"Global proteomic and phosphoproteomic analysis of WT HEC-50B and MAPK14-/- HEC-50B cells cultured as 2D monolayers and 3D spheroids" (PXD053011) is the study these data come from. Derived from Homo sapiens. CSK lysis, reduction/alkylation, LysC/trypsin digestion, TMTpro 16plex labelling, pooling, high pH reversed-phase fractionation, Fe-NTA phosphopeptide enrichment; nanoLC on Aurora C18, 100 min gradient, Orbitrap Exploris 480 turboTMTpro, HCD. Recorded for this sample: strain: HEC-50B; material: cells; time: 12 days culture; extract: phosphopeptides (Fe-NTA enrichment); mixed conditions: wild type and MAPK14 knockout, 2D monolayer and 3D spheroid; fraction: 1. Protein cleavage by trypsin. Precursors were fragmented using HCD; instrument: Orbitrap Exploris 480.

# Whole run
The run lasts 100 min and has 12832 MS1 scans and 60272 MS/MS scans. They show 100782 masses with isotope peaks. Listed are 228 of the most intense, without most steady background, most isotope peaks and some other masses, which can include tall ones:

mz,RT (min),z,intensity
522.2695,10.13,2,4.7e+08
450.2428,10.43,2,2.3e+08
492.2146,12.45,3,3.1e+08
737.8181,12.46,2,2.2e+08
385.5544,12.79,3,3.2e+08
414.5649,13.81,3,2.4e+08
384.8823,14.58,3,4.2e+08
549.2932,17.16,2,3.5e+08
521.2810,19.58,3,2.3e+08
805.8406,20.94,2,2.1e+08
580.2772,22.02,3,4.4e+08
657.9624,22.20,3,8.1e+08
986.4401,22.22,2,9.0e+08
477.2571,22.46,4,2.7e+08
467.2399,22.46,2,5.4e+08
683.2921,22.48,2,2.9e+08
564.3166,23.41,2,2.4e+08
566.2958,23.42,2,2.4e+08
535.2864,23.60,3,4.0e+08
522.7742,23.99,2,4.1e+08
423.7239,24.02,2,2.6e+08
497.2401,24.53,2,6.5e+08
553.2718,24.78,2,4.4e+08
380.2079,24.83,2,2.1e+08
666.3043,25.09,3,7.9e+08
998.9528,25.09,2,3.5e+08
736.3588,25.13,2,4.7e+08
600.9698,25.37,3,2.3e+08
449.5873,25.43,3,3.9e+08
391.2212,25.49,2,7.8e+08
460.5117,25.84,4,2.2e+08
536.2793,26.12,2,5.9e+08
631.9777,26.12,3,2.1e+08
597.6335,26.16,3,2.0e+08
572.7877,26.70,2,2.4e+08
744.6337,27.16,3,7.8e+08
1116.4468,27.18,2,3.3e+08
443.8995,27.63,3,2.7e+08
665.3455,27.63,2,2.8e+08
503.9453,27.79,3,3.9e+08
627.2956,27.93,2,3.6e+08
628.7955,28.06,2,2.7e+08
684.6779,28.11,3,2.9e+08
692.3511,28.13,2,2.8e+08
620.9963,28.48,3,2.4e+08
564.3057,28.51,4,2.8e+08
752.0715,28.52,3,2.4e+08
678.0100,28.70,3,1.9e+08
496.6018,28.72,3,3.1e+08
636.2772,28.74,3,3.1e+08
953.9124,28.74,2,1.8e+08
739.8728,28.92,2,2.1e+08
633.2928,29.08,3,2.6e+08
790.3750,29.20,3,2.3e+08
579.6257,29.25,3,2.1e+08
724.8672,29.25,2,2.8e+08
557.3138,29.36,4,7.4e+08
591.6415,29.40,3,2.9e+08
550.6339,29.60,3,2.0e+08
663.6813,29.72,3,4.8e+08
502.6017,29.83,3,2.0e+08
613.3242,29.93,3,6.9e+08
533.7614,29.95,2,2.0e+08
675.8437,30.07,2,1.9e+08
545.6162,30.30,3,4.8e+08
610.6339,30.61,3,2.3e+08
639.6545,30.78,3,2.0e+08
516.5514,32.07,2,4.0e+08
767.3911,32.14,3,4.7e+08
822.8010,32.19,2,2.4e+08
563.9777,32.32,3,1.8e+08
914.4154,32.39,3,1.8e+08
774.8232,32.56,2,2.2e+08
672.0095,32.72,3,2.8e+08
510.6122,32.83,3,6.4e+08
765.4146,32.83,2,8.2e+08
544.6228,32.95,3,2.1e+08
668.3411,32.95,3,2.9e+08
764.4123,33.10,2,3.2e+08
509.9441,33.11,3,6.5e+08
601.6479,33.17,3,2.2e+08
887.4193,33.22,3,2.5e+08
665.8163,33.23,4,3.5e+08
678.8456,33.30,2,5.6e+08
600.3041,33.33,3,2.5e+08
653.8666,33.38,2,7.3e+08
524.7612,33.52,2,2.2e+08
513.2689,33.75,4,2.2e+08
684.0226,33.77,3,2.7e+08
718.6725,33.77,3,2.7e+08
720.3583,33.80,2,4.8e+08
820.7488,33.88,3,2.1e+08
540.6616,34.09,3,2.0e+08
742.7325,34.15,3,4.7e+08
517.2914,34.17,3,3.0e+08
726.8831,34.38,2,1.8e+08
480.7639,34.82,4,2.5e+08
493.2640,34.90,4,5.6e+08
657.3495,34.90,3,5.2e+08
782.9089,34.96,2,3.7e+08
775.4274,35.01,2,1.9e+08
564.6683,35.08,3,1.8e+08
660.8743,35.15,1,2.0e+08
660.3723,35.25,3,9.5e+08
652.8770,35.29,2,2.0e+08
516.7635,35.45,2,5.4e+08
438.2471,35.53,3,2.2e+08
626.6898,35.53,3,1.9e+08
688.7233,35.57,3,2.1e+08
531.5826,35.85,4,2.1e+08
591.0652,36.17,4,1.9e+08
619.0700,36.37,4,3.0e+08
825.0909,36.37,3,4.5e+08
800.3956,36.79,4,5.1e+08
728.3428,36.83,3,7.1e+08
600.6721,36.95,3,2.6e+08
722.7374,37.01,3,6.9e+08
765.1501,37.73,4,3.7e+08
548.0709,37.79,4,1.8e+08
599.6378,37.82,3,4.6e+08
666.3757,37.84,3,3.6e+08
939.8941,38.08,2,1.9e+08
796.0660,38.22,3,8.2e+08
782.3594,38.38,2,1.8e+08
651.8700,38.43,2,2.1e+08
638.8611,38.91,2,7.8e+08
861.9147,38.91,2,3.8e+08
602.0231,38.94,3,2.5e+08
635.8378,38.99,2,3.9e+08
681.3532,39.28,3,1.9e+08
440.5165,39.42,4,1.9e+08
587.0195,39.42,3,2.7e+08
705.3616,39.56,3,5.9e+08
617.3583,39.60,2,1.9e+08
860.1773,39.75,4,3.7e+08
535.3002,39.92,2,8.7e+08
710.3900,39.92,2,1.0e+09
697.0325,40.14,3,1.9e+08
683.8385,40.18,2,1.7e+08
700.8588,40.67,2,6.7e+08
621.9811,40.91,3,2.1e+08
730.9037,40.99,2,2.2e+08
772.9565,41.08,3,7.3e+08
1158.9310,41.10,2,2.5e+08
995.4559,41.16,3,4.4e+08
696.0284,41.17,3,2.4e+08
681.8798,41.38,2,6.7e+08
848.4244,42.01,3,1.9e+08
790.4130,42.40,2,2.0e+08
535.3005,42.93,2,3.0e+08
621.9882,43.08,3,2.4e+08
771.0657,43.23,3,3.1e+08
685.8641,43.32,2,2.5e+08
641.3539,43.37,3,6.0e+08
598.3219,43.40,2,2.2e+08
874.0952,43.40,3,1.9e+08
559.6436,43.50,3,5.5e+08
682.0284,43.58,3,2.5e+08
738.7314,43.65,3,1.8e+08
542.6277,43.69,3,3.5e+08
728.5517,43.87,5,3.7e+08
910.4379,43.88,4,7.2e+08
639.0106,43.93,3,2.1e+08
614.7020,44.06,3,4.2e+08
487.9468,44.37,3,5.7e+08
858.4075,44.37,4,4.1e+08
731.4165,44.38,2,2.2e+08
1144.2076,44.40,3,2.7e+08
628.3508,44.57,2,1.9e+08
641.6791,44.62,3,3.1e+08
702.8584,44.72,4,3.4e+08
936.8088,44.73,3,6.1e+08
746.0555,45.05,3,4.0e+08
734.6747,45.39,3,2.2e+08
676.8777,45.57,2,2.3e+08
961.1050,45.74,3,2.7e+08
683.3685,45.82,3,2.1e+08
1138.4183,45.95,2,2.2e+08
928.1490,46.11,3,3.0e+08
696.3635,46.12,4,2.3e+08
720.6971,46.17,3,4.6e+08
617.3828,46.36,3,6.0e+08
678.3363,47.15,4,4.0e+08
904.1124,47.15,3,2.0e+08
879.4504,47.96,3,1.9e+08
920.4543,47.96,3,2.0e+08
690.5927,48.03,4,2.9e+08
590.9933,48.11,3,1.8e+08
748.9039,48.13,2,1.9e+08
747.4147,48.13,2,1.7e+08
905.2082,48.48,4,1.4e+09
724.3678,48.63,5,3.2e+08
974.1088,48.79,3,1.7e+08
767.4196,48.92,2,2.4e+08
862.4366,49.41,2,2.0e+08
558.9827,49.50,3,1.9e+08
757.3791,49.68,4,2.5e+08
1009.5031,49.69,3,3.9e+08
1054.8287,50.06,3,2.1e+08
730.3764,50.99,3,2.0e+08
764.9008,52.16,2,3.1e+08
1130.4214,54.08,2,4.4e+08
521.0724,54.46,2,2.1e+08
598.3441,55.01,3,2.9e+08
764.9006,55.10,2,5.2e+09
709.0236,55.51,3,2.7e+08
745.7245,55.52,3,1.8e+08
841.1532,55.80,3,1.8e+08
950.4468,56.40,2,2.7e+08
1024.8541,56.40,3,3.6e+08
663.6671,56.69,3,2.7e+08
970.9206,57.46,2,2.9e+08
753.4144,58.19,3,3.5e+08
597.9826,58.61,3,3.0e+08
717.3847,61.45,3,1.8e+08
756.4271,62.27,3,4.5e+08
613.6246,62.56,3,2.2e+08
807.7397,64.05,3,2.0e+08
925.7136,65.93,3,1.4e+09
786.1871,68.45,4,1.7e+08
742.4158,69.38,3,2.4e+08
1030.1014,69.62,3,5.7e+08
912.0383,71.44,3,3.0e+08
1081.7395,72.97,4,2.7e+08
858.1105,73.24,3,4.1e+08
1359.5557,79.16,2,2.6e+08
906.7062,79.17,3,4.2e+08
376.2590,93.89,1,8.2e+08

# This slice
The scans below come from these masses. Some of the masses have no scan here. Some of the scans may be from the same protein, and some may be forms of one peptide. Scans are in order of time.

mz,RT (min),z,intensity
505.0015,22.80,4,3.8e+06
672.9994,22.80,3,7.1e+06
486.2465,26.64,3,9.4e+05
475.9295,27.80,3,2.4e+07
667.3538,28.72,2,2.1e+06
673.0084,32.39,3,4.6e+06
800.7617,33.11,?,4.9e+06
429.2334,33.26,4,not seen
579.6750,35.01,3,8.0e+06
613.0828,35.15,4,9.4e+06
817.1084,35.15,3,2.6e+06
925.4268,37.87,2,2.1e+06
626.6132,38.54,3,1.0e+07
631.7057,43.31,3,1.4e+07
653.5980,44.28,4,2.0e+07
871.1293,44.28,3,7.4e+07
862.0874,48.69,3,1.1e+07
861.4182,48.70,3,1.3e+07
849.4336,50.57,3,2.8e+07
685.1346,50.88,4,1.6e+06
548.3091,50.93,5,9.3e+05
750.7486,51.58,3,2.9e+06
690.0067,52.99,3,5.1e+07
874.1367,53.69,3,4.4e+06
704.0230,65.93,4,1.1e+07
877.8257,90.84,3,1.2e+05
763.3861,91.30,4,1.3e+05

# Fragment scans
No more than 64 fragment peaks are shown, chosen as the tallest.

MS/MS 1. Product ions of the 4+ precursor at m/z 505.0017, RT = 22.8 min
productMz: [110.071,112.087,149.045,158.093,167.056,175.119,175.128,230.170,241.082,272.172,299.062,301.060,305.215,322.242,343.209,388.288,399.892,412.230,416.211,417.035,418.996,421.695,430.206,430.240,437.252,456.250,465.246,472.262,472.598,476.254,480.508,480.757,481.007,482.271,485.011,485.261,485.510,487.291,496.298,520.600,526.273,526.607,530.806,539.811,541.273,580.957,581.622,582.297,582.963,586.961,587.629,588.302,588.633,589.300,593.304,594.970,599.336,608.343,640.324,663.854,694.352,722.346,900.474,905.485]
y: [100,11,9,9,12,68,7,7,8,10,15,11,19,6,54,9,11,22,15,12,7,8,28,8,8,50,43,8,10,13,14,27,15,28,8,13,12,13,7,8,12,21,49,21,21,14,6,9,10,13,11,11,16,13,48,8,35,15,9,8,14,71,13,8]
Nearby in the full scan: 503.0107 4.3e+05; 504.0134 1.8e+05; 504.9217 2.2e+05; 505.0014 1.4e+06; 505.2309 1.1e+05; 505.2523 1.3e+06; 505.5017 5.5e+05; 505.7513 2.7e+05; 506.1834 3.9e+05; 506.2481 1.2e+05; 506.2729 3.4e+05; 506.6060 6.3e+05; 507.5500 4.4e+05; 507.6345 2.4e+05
Interpreted peaks:
mz,ion
110.07,Imm-H
112.09,Imm-R-NH3
158.09,y1-NH3
175.12,y1
305.22,tag ion
343.21,y3
412.23,y4-H3PO4
421.70,b4-NH3 2+
430.21,b4 2+
437.25,a1
465.25,b1
480.51,parent-H3PO4 4+
480.76,parent-H3PO4 4+ isotope
481.01,parent-H3PO4 4+ 2nd isotope
487.29,y6-H3PO4 2+
530.81,y7-H3PO4 2+
541.27,y5-H3PO4
593.30,b2
599.34,y8-H3PO4 2+
663.85,y9-H3PO4 2+
694.35,a3
722.35,b3
Match: (tmtpro)-C(cam)QEHSK(tmtpro)ES(ph)PAR
Chance of being right: 0.90
Not ruled out: (tmtpro)-C(cam)QEHS(ph)K(tmtpro)ESPAR (prob. 0.05)
Same sequence; the site is what is uncertain.
Protein: Anillin (ANLN, Q9NQW6)

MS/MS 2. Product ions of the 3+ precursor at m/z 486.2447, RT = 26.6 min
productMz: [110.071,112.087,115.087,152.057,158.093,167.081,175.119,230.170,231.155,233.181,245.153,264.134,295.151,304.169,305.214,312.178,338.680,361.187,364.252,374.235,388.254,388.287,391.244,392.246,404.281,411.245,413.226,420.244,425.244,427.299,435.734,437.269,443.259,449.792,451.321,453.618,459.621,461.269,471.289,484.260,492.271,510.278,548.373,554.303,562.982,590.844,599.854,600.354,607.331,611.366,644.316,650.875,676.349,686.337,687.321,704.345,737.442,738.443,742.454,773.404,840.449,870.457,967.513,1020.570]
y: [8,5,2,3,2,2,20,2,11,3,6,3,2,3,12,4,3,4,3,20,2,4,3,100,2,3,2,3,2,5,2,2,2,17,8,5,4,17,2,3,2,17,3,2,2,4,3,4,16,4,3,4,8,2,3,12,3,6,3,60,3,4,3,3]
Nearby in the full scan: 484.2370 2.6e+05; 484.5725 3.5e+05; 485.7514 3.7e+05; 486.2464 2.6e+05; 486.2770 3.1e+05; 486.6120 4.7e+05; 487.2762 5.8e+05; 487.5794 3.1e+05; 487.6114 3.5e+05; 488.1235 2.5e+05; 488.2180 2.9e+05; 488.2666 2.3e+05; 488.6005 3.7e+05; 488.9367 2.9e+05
Interpreted peaks:
mz,ion
110.07,Imm-H
112.09,Imm-R-NH3
158.09,y1-NH3
175.12,y1
295.15,y2-NH3
304.17,y5 2+
305.21,tag ion
312.18,y2
338.68,y6-H3PO4 2+
364.25,a1
392.25,b1
413.23,y3
435.73,y8-H3PO4 2+
471.29,b2-H2O
484.26,y9-H3PO4 2+
492.27,y4-H2O
510.28,y4
607.33,y5
676.35,y6-H3PO4
773.40,y7-H3PO4
870.46,y8-H3PO4
967.51,y9-H3PO4
Match: (tmtpro)-SPPPS(ph)PPTHR
Chance of being right: 0.90
Not ruled out: none close
Protein: Nuclear envelope pore membrane protein POM 121 (POM121, Q96HA1)

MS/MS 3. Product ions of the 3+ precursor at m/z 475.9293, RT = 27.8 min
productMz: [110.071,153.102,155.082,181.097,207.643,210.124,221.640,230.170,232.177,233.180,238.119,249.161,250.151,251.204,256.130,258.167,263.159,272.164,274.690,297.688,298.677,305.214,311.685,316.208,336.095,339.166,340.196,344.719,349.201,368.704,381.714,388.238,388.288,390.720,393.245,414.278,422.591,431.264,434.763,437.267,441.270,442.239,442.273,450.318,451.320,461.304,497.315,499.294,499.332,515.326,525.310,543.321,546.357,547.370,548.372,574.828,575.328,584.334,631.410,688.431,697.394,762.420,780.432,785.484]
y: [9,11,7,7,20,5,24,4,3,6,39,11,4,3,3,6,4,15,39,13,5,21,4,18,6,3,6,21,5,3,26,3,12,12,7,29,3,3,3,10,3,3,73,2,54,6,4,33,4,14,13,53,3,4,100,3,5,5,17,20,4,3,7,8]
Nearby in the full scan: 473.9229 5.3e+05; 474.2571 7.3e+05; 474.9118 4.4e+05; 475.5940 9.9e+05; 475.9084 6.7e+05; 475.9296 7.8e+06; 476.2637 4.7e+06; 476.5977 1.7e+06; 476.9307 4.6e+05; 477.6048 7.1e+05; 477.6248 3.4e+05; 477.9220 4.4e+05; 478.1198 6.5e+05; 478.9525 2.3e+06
Interpreted peaks: none made
Match: unidentified

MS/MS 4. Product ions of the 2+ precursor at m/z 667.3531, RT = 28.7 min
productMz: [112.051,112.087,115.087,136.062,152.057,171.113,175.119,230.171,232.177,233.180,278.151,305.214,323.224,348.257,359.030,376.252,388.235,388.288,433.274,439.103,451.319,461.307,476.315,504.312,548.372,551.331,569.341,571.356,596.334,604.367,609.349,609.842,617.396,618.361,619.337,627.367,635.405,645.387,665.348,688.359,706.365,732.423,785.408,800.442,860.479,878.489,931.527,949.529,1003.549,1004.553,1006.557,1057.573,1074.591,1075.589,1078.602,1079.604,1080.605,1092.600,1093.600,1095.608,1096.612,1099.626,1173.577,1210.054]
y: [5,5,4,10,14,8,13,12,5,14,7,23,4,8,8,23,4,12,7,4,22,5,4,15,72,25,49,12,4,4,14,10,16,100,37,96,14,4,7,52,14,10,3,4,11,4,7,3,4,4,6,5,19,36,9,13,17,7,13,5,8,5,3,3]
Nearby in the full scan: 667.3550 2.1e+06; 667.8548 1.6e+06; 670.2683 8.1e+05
Interpreted peaks:
mz,ion
305.21,tag ion
348.26,a1
376.25,b1
433.27,b2
451.32,y1
476.32,a3
504.31,b3
548.37,y2
617.40,y3-H3PO4
618.36,parent-H3PO4 2+
619.34,b4
688.36,b5-H3PO4
732.42,y4-H3PO4
785.41,b6-H3PO4
860.48,y6-H3PO4
Match: (tmtpro)-AGADS(ph)PK(tmtpro)
Chance of being right: 0.99
Not ruled out: none close
Protein: TBC1 domain family member 10B (TBC1D10B, Q4KMP7)

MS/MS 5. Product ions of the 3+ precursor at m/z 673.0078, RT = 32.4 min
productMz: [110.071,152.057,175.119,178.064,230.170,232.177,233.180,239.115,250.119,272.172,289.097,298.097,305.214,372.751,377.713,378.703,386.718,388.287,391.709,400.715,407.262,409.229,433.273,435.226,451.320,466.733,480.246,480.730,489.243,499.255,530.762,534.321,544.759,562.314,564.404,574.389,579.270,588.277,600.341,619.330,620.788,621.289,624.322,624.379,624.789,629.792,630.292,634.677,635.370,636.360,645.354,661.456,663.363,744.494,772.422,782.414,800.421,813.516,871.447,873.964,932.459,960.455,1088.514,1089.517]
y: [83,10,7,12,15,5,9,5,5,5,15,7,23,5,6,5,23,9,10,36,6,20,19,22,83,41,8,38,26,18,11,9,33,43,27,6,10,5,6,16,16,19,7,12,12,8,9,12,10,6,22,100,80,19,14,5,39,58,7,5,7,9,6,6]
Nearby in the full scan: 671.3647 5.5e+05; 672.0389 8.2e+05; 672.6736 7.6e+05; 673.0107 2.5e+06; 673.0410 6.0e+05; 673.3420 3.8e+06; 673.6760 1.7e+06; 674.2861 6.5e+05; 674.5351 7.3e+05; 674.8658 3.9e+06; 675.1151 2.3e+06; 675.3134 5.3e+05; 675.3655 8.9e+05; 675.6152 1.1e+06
Interpreted peaks:
mz,ion
110.07,Imm-H
239.12,internal-TH
289.10,internal-C(cam)Q
298.10,internal-HC(cam)
305.21,tag ion
372.75,y4-H3PO4 2+
391.71,b4-H2O 2+
400.72,b4 2+
433.27,b1
451.32,y1
480.73,b5 2+
534.32,a2
544.76,b6 2+
562.31,b2
564.40,y2
579.27,b7-H2O 2+
588.28,b7 2+
629.79,b8-H3PO4 2+
630.29,b8-H3PO4 2+ isotope
635.37,a3
645.35,b3-H2O
661.46,y3
663.36,b3
744.49,y4-H3PO4
772.42,a4
782.41,b4-H2O
800.42,b4
932.46,a5
960.46,b5
1088.51,b6
1089.52,b6 isotope
Match: (tmtpro)-QETHC(cam)QST(ph)PLK(tmtpro)
Chance of being right: 0.95
Not ruled out: (tmtpro)-QETHC(cam)QS(ph)TPLK(tmtpro) (prob. 0.05)
Same sequence; the site is what is uncertain.
Protein: Anillin (ANLN, Q9NQW6)

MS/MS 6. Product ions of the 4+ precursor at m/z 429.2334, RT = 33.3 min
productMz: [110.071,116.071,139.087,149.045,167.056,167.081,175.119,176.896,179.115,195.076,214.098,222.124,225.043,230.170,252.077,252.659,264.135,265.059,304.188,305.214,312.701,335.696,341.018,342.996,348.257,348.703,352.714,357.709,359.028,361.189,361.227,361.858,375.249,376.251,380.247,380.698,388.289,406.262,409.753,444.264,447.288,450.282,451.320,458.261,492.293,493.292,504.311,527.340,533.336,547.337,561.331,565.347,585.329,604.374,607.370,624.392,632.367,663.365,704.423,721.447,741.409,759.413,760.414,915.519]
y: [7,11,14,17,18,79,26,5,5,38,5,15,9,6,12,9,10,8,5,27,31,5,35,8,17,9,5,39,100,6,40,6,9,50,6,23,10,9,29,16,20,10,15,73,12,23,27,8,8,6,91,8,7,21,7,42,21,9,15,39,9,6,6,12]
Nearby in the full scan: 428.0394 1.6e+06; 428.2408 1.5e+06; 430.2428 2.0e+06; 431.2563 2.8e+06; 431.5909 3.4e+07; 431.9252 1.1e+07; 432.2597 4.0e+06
Interpreted peaks:
mz,ion
175.12,y1
304.19,y5-NH3 2+
305.21,tag ion
312.70,y5 2+
348.26,a1
352.71,y6-NH3 2+
361.23,y6 2+
376.25,b1
409.75,y7 2+
444.26,y8-H3PO4 2+
447.29,b2
450.28,internal-PPVR
504.31,b3
527.34,y4
533.34,a4
547.34,internal-PPPVR
561.33,b4
585.33,y12-H3PO4 2+
604.37,a5
607.37,y5-NH3
624.39,y5
632.37,b5
704.42,y6-NH3
721.45,y6
Match: (tmtpro)-AAGGAPS(ph)PPPPVRR
Chance of being right: 0.99
Not ruled out: none close
Protein: TBC1 domain family member 10B (TBC1D10B, Q4KMP7)

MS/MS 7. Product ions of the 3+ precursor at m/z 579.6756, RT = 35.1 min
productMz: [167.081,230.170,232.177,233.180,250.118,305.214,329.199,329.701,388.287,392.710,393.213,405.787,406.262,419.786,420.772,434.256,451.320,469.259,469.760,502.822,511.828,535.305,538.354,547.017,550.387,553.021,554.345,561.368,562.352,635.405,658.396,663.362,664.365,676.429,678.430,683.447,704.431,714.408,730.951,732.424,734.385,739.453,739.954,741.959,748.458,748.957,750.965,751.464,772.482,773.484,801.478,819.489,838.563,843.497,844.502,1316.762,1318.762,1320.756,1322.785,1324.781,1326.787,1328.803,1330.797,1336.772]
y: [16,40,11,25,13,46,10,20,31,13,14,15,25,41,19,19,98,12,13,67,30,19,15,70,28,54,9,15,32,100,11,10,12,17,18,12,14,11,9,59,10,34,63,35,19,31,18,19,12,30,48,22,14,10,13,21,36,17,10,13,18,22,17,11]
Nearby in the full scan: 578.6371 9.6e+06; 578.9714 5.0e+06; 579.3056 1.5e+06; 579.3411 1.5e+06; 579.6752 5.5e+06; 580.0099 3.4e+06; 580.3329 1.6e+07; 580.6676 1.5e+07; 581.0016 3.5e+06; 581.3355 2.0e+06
Interpreted peaks:
mz,ion
305.21,tag ion
406.26,b1
419.79,b2 2+
451.32,y1
502.82,b4-H3PO4 2+
538.35,y2
547.02,parent-H3PO4 3+
635.41,y3
704.43,y4-H3PO4
801.48,y5-H3PO4
838.56,b2
Match: (tmtpro)-TK(tmtpro)PS(ph)PSK(tmtpro)
Chance of being right: 0.99
Not ruled out: none close
Protein: Anillin (ANLN, Q9NQW6)

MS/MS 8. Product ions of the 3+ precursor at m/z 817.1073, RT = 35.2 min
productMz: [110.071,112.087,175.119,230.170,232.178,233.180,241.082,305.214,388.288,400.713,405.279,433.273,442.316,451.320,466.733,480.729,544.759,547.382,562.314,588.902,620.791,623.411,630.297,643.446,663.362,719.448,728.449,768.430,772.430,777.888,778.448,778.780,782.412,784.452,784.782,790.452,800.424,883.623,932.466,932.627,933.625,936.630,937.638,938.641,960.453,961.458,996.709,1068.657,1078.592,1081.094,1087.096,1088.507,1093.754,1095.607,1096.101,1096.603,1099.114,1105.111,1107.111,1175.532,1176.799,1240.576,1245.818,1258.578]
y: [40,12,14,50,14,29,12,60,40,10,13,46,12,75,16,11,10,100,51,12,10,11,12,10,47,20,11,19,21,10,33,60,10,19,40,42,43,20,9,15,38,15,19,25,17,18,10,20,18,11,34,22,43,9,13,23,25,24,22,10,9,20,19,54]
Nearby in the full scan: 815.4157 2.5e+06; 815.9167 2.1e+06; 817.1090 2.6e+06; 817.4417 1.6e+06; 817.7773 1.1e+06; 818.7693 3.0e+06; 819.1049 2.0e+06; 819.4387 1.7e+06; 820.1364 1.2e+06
Compared with scan 5, this peptide measures about 432.30 Da heavier. The peaks in common include scan 5's b3, b4, b4 2+, b5, b5 2+, b6, b6 2+ and y1. Shifted by that mass: scan 5's y2 to 996.71 (y3 here), y3 to 1093.75 (y4 here).
Interpreted peaks:
mz,ion
110.07,Imm-H
305.21,tag ion
400.71,b4 2+
405.28,a1
433.27,b1
442.32,y2 2+
451.32,y1
480.73,b5 2+
544.76,b6 2+
547.38,y4 2+
562.31,b2
588.90,y5-H3PO4 2+
643.45,internal-PLK(tmtpro)
663.36,b3
772.43,a4
782.41,b4-H2O
784.45,parent-H3PO4 3+
784.78,parent-H3PO4 3+ isotope
800.42,b4
883.62,y2
960.45,b5
961.46,b5 isotope
996.71,y3
1088.51,b6
1093.75,y4
1175.53,b7
1176.80,y5-H3PO4
1258.58,b8-H3PO4
Match: (tmtpro)-QETHC(cam)QST(ph)PLK(tmtpro)K(tmtpro)
Chance of being right: 0.98
Not ruled out: none close
Protein: Anillin (ANLN, Q9NQW6)

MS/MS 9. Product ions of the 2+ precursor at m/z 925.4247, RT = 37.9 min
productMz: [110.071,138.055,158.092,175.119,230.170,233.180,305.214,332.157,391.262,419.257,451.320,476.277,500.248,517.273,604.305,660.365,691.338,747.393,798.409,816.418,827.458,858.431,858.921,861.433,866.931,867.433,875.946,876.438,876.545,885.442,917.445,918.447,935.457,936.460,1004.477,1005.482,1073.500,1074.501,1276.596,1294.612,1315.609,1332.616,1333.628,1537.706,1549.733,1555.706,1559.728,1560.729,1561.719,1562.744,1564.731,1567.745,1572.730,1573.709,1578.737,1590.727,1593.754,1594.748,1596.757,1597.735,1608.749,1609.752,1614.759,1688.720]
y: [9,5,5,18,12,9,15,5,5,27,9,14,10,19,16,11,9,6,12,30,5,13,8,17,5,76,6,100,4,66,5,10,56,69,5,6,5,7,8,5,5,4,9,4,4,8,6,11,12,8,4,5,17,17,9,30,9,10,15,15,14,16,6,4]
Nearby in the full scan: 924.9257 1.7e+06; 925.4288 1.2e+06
Interpreted peaks:
mz,ion
158.09,y1-NH3
175.12,y1
305.21,tag ion
332.16,y3-NH3
391.26,a1
419.26,b1
476.28,b2
500.25,y5-NH3
517.27,y5
604.31,y6
660.37,b4
691.34,y7
747.39,b5
816.42,b6-H3PO4
875.95,parent-H3PO4 2+
917.45,y9-H2O
918.45,y9-H2O isotope
935.46,y9
936.46,y9 isotope
1004.48,y10-H3PO4
1005.48,y10-H3PO4 isotope
1332.62,y14-H3PO4
1333.63,y14-H3PO4 isotope
Match: (tmtpro)-NGPSSS(ph)PFSSPASSR at M+1
Chance of being right: 0.98
Not ruled out: none close
Protein: Nuclear envelope pore membrane protein POM 121 (POM121, Q96HA1) (or a close relative)

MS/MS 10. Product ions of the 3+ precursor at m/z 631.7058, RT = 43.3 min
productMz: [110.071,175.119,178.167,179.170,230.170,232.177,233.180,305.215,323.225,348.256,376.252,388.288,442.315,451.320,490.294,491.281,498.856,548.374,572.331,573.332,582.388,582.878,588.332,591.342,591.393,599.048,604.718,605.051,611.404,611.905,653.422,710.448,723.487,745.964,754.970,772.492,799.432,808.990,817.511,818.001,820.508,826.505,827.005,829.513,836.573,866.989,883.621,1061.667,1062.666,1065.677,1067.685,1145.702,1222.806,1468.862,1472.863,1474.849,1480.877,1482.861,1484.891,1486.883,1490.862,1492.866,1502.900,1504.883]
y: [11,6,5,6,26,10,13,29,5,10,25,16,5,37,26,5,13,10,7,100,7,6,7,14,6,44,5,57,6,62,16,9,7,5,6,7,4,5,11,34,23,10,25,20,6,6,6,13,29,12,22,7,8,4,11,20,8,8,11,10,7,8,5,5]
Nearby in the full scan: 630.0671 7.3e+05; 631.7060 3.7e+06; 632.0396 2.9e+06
Interpreted peaks:
mz,ion
305.22,tag ion
348.26,a1
376.25,b1
442.32,y2 2+
451.32,y1
490.29,b2
498.86,y3 2+
573.33,b3-H3PO4
599.05,parent-H3PO4 3+
611.91,y5 2+
653.42,y6-H3PO4 2+
710.45,y7-H3PO4 2+
772.49,internal-PELK(tmtpro)
799.43,b5-H3PO4
883.62,y2
1222.81,y5
Match: (tmtpro)-ANT(ph)PELK(tmtpro)K(tmtpro)
Chance of being right: 0.99
Not ruled out: none close
Protein: Protein ECT2 (ECT2, Q9H8V3)

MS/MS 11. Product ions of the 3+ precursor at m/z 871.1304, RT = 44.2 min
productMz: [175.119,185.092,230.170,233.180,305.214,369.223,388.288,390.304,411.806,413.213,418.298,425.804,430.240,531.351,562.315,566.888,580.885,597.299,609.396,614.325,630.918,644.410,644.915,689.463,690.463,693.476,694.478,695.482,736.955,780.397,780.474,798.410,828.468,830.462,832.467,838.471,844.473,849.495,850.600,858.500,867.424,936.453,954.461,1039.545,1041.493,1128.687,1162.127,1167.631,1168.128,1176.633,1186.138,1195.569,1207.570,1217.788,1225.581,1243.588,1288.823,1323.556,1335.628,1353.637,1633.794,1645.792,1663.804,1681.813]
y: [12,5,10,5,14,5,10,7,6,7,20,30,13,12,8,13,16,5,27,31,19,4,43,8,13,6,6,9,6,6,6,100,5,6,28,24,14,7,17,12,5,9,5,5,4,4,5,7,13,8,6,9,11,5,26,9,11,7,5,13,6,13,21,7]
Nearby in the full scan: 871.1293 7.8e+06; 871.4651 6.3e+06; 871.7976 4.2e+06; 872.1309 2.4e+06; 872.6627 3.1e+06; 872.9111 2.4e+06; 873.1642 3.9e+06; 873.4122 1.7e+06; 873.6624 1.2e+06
Interpreted peaks:
mz,ion
175.12,y1
185.09,internal-PS
305.21,tag ion
390.30,a1
413.21,y4-NH3
418.30,b1
425.80,b2 2+
430.24,y4
531.35,b5 2+
580.89,b6 2+
597.30,y6-NH3
609.40,b7 2+
614.33,y6
644.92,b8 2+
736.96,b10 2+
780.40,y8-H2O
780.47,b11 2+
798.41,y8
838.47,parent-H3PO4 3+
850.60,b2
858.50,b13-H3PO4 2+
867.42,y9-H3PO4
954.46,y10-H3PO4
1039.55,b16-NH3 2+
1041.49,y11-H3PO4
1217.79,b7
1225.58,y13-H3PO4
1288.82,b8
1323.56,y13
1353.64,y15-H3PO4
1663.80,y19-H3PO4
Match: (tmtpro)-LK(tmtpro)PGGVGAPSSSS(ph)PSPSPSAR
Chance of being right: 0.95
Not ruled out: none close
Protein: Symplekin (SYMPK, Q92797)

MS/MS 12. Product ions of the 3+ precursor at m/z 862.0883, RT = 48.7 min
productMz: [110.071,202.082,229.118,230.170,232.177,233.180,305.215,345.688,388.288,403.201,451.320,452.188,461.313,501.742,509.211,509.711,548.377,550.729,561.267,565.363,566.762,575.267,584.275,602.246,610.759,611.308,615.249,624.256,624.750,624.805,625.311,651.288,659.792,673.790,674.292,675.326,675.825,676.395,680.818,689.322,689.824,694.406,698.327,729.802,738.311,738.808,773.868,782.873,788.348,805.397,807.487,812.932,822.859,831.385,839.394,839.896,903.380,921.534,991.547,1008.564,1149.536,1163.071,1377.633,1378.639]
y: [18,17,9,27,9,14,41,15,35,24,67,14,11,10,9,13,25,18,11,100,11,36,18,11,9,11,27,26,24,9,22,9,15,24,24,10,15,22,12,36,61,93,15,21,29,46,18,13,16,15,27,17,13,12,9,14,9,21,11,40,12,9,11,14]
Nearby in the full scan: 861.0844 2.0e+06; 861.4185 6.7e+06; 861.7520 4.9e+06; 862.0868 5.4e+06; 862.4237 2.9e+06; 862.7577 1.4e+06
Interpreted peaks:
mz,ion
202.08,internal-SN
229.12,internal-EV
305.22,tag ion
345.69,b3-H3PO4 2+
403.20,b4-H3PO4 2+
451.32,y1
452.19,b4 2+
461.31,b1
509.21,b5 2+
509.71,b5 2+ isotope
550.73,b6-H2O 2+
565.36,y2
575.27,b7-H3PO4 2+
615.25,b7-H2O 2+
624.26,b7 2+
624.81,b8-H3PO4 2+
625.31,b8-H3PO4 2+ isotope
673.79,b8 2+
674.29,b8 2+ isotope
676.40,y3-H2O
689.32,b9-H3PO4 2+
689.82,b9-H3PO4 2+ isotope
694.41,y3
729.80,b9-NH3 2+
738.31,b9 2+
738.81,b9 2+ isotope
788.35,b3
805.40,b4-H3PO4
807.49,y4
839.39,b12-H3PO4 2+
839.90,b12-H3PO4 2+ isotope
903.38,b4
921.53,y5
991.55,y6-NH3
1008.56,y6
1149.54,b7-H3PO4
1377.63,b9-H3PO4
1378.64,b9-H3PO4 isotope
Match: (tmtpro)-RC(cam)S(ph)DNTEVEVSNLENK(tmtpro) at M+2
Chance of being right: 0.99
Not ruled out: none close
Protein: Anillin (ANLN, Q9NQW6)

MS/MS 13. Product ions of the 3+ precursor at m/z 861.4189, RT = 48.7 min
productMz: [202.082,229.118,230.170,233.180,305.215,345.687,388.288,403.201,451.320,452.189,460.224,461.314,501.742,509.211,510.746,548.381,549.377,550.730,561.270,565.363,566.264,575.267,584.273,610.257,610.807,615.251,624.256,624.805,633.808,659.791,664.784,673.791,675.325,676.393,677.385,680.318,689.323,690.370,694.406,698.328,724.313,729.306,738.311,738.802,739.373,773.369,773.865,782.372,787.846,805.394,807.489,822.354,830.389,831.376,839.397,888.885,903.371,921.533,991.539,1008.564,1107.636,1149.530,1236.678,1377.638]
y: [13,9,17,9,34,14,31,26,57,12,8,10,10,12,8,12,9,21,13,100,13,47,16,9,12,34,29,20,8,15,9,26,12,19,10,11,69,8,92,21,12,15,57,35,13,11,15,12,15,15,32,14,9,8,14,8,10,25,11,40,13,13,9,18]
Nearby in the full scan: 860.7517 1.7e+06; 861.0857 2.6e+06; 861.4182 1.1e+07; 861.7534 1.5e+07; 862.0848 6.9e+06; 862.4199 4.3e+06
Interpreted peaks:
mz,ion
202.08,internal-SN
229.12,internal-EV
305.22,tag ion
345.69,b3-H3PO4 2+
403.20,b4-H3PO4 2+
451.32,y1
452.19,b4 2+
460.22,b5-H3PO4 2+
461.31,b1
509.21,b5 2+
510.75,b6-H3PO4 2+
550.73,b6-H2O 2+
565.36,y2
575.27,b7-H3PO4 2+
615.25,b7-H2O 2+
624.26,b7 2+
624.81,b8-H3PO4 2+
664.78,b8-H2O 2+
673.79,b8 2+
676.39,y3-H2O
677.39,y3-NH3
689.32,b9-H3PO4 2+
690.37,b3-H3PO4
694.41,y3
729.31,b9-H2O 2+
738.31,b9 2+
782.37,b11-H3PO4 2+
787.85,b10 2+
805.39,b4-H3PO4
807.49,y4
822.35,b11-H2O 2+
839.40,b12-H3PO4 2+
903.37,b4
921.53,y5
991.54,y6-NH3
1008.56,y6
1107.64,y7
1149.53,b7-H3PO4
1236.68,y8
1377.64,b9-H3PO4
Match: (tmtpro)-RC(cam)S(ph)DNTEVEVSNLENK(tmtpro)
Chance of being right: 0.99
Not ruled out: none close
Protein: Anillin (ANLN, Q9NQW6)

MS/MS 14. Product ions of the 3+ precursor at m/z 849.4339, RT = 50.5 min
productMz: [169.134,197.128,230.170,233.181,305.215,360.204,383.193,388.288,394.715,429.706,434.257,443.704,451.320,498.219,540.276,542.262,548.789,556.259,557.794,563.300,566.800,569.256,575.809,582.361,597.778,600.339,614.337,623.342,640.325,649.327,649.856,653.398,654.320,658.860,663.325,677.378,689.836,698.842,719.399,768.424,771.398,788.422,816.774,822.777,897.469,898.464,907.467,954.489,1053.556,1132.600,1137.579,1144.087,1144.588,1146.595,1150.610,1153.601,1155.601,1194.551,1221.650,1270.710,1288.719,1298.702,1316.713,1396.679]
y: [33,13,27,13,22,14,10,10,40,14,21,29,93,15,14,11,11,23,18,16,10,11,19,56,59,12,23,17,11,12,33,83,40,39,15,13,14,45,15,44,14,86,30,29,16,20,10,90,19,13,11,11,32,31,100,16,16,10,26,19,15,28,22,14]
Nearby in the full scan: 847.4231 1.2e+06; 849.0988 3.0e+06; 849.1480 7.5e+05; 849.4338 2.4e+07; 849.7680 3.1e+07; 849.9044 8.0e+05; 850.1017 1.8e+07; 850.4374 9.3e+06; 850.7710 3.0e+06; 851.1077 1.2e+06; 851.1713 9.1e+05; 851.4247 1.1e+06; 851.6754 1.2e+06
Interpreted peaks:
mz,ion
169.13,internal-PV-CO
197.13,internal-PV
305.22,tag ion
360.20,b3 2+
383.19,internal-PVGE
394.72,b4-H3PO4 2+
434.26,b1
443.70,b4 2+
451.32,y1
498.22,internal-PVGED
556.26,b6 2+
557.79,b7-H3PO4 2+
563.30,b2
566.80,y8-H2O 2+
569.26,internal-PVGEDA
575.81,y8 2+
582.36,y2
597.78,b7-H2O 2+
614.34,b8-H3PO4 2+
649.86,b9-H3PO4 2+
653.40,y3
654.32,b8-H2O 2+
658.86,y10-H2O 2+
663.33,b8 2+
689.84,b9-H2O 2+
698.84,b9 2+
719.40,b3
768.42,y4
788.42,b4-H3PO4
816.77,parent-H3PO4 3+
897.47,y5
898.46,b14-H3PO4 2+
954.49,y6
1053.56,y7
1132.60,y8-H2O
1150.61,y8
1194.55,b7-H2O
1221.65,y9
1298.70,b9-H3PO4
1316.71,y10-H2O
1396.68,b9
Match: (tmtpro)-EERS(ph)PQTLAPVGEDAMK(tmtpro)
Chance of being right: 0.99
Not ruled out: none close
Protein: Symplekin (SYMPK, Q92797)

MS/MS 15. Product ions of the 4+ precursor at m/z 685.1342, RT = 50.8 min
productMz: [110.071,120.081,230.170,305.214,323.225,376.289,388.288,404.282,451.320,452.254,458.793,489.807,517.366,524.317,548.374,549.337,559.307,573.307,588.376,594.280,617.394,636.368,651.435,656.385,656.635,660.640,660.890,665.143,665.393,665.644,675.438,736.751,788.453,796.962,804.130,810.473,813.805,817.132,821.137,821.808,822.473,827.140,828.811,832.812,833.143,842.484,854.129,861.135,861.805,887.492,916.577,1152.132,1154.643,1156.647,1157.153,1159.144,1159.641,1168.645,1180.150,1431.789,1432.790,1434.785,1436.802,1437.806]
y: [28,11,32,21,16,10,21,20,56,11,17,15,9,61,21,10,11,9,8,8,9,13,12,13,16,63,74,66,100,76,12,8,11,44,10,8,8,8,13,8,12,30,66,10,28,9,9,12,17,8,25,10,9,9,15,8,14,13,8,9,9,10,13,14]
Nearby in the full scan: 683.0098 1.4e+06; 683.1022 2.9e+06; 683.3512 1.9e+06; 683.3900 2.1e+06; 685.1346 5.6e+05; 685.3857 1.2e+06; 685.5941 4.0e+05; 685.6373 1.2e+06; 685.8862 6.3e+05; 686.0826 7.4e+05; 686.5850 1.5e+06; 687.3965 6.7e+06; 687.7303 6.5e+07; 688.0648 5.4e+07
Interpreted peaks:
mz,ion
110.07,Imm-H
120.08,Imm-F
305.21,tag ion
376.29,a1
404.28,b1
451.32,y1
458.79,y6 2+
489.81,b6 2+
517.37,b2
524.32,b7-H3PO4 2+
573.31,b7 2+
651.44,y3
660.64,parent-H3PO4 4+
660.89,parent-H3PO4 4+ isotope
675.44,b4
788.45,y12-NH3 2+
796.96,y12 2+
916.58,y6
Match: (tmtpro)-VIGTFRS(ph)PHGQTRPPASLK(tmtpro)
Chance of being right: 0.90
Not ruled out: none close
Protein: Protein ECT2 (ECT2, Q9H8V3)

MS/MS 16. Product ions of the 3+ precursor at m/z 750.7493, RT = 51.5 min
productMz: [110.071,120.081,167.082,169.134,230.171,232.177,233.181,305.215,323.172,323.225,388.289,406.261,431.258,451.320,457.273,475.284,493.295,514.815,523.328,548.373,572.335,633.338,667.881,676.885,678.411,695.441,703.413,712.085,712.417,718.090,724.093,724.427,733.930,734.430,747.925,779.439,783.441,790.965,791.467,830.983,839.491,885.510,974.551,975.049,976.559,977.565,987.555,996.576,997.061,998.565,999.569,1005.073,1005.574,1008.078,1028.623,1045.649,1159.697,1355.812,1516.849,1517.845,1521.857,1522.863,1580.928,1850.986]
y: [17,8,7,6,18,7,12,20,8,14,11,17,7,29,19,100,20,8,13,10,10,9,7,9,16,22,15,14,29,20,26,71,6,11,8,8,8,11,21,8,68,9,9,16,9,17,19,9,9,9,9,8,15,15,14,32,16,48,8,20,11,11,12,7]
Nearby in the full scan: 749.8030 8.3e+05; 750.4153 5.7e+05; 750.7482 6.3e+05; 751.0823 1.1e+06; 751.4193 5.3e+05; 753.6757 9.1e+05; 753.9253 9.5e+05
Interpreted peaks:
mz,ion
120.08,Imm-F
305.22,tag ion
323.17,internal-PPQ
406.26,b1
451.32,y1
475.28,b2-H3PO4
514.82,y6-NH3 2+
523.33,y6 2+
572.34,b3-H3PO4
633.34,internal-PPQPVN
678.41,y9 2+
695.44,y3
718.09,parent-H3PO4 3+
733.93,y10-NH3 2+
734.43,y10-NH3 2+ isotope
790.97,y11 2+
791.47,y11 2+ isotope
830.98,y12-NH3 2+
839.49,y12 2+
1028.62,y6-NH3
1045.65,y6
1159.70,y7
1355.81,y9
1580.93,y11
Match: (tmtpro)-TS(ph)PPQPVNPPRPFK(tmtpro)
Chance of being right: 0.99
Not ruled out: none close
Protein: PHD finger protein 20-like protein 1 (PHF20L1, A8MW92)

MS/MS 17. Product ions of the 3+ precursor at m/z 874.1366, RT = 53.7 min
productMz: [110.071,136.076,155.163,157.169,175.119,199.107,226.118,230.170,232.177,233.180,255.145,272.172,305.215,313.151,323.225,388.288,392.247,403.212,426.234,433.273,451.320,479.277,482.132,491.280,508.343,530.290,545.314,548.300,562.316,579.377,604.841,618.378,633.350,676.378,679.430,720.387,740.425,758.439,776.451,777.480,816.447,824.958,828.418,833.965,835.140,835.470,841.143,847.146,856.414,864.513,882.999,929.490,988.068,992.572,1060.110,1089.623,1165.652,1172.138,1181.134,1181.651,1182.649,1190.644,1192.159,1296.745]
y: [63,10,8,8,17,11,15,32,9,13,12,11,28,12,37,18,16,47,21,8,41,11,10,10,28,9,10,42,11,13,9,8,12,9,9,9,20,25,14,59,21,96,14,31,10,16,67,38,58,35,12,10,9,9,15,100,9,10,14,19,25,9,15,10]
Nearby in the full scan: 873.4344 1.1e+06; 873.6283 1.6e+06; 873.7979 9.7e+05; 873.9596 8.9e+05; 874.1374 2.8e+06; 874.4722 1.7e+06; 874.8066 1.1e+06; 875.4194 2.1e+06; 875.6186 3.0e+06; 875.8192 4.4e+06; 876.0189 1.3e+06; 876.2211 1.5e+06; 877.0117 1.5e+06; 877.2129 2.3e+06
Interpreted peaks:
mz,ion
110.07,Imm-H
305.22,tag ion
313.15,internal-PQS
392.25,b1
426.23,internal-PTVQ
451.32,y1
479.28,b2
508.34,y2
545.31,y8 2+
548.30,b3-H3PO4
579.38,y3
604.84,y9-H2O 2+
676.38,internal-PTVQLH
758.44,b5-H3PO4
777.48,y5
828.42,a5
856.41,b5
864.51,y6
883.00,y14 2+
988.07,y16 2+
992.57,y7
1089.62,y8
1296.75,b10-H3PO4
Match: (tmtpro)-SSS(ph)PLPTVQLHPQSPTAGK(tmtpro)
Chance of being right: 0.98
Not ruled out: none close
Protein: Protocadherin-7 (PCDH7, O60245)

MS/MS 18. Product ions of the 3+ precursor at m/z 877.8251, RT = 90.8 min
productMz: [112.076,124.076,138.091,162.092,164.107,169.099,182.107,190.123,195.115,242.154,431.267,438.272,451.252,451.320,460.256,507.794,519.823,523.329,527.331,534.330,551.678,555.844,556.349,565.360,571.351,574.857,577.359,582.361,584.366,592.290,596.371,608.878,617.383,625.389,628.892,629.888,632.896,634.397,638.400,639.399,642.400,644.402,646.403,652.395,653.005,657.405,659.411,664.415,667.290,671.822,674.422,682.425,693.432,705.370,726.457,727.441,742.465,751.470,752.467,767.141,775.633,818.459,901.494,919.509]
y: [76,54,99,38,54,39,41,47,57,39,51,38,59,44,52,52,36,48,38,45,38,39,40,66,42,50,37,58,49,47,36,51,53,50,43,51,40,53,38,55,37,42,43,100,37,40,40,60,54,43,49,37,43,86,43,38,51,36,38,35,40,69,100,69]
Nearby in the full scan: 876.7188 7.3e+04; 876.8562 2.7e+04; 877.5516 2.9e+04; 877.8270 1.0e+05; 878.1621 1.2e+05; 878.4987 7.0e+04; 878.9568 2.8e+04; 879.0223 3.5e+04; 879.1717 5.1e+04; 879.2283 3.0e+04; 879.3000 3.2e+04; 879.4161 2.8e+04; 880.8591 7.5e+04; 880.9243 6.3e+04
Interpreted peaks:
mz,ion
451.32,y1
565.36,y2
592.29,b3
652.40,y3
705.37,b4
751.47,y4
818.46,b5
901.49,b6-H2O
919.51,b6
Match: (tmtpro)-GDDILTILTEVNYEVSNK(tmtpro)
Chance of being right: 0.90
Not ruled out: none close
Protein: Caspase-8 (CASP8, Q14790)

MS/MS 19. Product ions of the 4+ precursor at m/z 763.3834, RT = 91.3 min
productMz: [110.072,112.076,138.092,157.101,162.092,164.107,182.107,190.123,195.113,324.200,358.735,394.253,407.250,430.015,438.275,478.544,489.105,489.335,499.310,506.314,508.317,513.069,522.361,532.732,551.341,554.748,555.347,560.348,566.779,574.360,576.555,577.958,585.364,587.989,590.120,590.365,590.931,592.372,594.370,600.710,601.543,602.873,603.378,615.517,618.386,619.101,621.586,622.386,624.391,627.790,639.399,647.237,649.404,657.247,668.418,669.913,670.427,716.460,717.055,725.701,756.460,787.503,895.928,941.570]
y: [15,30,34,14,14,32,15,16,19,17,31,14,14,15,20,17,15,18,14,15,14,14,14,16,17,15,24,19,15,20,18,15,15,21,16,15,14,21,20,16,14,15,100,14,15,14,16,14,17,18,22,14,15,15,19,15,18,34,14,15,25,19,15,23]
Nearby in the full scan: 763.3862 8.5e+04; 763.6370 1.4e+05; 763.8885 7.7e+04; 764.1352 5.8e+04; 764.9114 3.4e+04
Interpreted peaks:
mz,ion
110.07,Imm-H
489.34,b2
522.36,y2
585.36,b3-H2O
603.38,b3
716.46,b4
756.46,y4
787.50,b5
941.57,b7-H3PO4
Match: (tmtpro)-LANLAAT(ph)IC(cam)SWEDDVNHSFAK(tmtpro)
Chance of being right: 0.45
Not ruled out: (tmtpro)-LANLAATIC(cam)S(ph)WEDDVNHSFAK(tmtpro) (prob. 0.30)
Same sequence; the site is what is uncertain.
Protein: Anillin (ANLN, Q9NQW6), if the peptide is right

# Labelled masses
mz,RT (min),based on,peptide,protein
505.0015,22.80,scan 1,(tmtpro)-C(cam)QEHSK(tmtpro)ES(ph)PAR (site uncertain),ANLN
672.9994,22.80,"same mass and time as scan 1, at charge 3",(tmtpro)-C(cam)QEHSK(tmtpro)ES(ph)PAR (site uncertain),ANLN
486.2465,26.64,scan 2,(tmtpro)-SPPPS(ph)PPTHR,POM121
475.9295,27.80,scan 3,no label,-
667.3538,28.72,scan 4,(tmtpro)-AGADS(ph)PK(tmtpro),TBC1D10B
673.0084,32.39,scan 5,(tmtpro)-QETHC(cam)QST(ph)PLK(tmtpro) (site uncertain),ANLN
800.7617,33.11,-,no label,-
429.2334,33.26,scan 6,(tmtpro)-AAGGAPS(ph)PPPPVRR,TBC1D10B
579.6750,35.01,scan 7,(tmtpro)-TK(tmtpro)PS(ph)PSK(tmtpro),ANLN
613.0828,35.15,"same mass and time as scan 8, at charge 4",(tmtpro)-QETHC(cam)QST(ph)PLK(tmtpro)K(tmtpro),ANLN
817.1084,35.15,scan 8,(tmtpro)-QETHC(cam)QST(ph)PLK(tmtpro)K(tmtpro),ANLN
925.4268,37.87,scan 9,(tmtpro)-NGPSSS(ph)PFSSPASSR at M+1,POM121 (or a close relative)
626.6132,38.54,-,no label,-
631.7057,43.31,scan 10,(tmtpro)-ANT(ph)PELK(tmtpro)K(tmtpro),ECT2
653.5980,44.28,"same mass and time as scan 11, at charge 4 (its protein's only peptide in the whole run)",(tmtpro)-LK(tmtpro)PGGVGAPSSSS(ph)PSPSPSAR,SYMPK (rests on one peptide)
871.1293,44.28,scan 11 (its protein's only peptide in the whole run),(tmtpro)-LK(tmtpro)PGGVGAPSSSS(ph)PSPSPSAR,SYMPK (rests on one peptide)
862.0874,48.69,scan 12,(tmtpro)-RC(cam)S(ph)DNTEVEVSNLENK(tmtpro) at M+2,ANLN
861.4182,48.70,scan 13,(tmtpro)-RC(cam)S(ph)DNTEVEVSNLENK(tmtpro),ANLN
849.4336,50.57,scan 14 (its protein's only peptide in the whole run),(tmtpro)-EERS(ph)PQTLAPVGEDAMK(tmtpro),SYMPK (rests on one peptide)
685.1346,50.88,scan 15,(tmtpro)-VIGTFRS(ph)PHGQTRPPASLK(tmtpro),ECT2
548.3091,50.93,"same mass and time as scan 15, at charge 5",(tmtpro)-VIGTFRS(ph)PHGQTRPPASLK(tmtpro),ECT2
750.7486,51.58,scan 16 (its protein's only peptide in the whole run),(tmtpro)-TS(ph)PPQPVNPPRPFK(tmtpro),PHF20L1 (rests on one peptide)
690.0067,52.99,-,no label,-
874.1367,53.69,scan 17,(tmtpro)-SSS(ph)PLPTVQLHPQSPTAGK(tmtpro),PCDH7
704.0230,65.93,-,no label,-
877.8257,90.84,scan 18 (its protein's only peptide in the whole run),(tmtpro)-GDDILTILTEVNYEVSNK(tmtpro),CASP8 (rests on one peptide)
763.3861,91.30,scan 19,(tmtpro)-LANLAAT(ph)IC(cam)SWEDDVNHSFAK(tmtpro) (only a guess),"ANLN, if the peptide is right"

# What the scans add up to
- Scans 1, 5, 7, 8, 12 and 13: 5 peptides of Anillin (ANLN, Q9NQW6). These scans cover residues 62-68, 70-85, 381-391 and 465-476 of its 1124 residues. Scan 19 may belong here too.
- Scans 2 and 9: 2 peptides of Nuclear envelope pore membrane protein POM 121 (POM121, Q96HA1). These scans cover residues 184-193 and 430-444 of its 1249 residues. 1 of the peptides could also come from a close relative.
- Scans 4 and 6: 2 peptides of TBC1 domain family member 10B (TBC1D10B, Q4KMP7). These scans cover residues 128-134 and 672-685 of its 808 residues.
- Scans 10 and 15: 2 peptides of Protein ECT2 (ECT2, Q9H8V3). These scans cover residues 357-364 and 710-728 of its 914 residues.
- Scans 11 and 14: 2 peptides of Symplekin (SYMPK, Q92797). These scans cover residues 1159-1179 and 1240-1256 of its 1274 residues.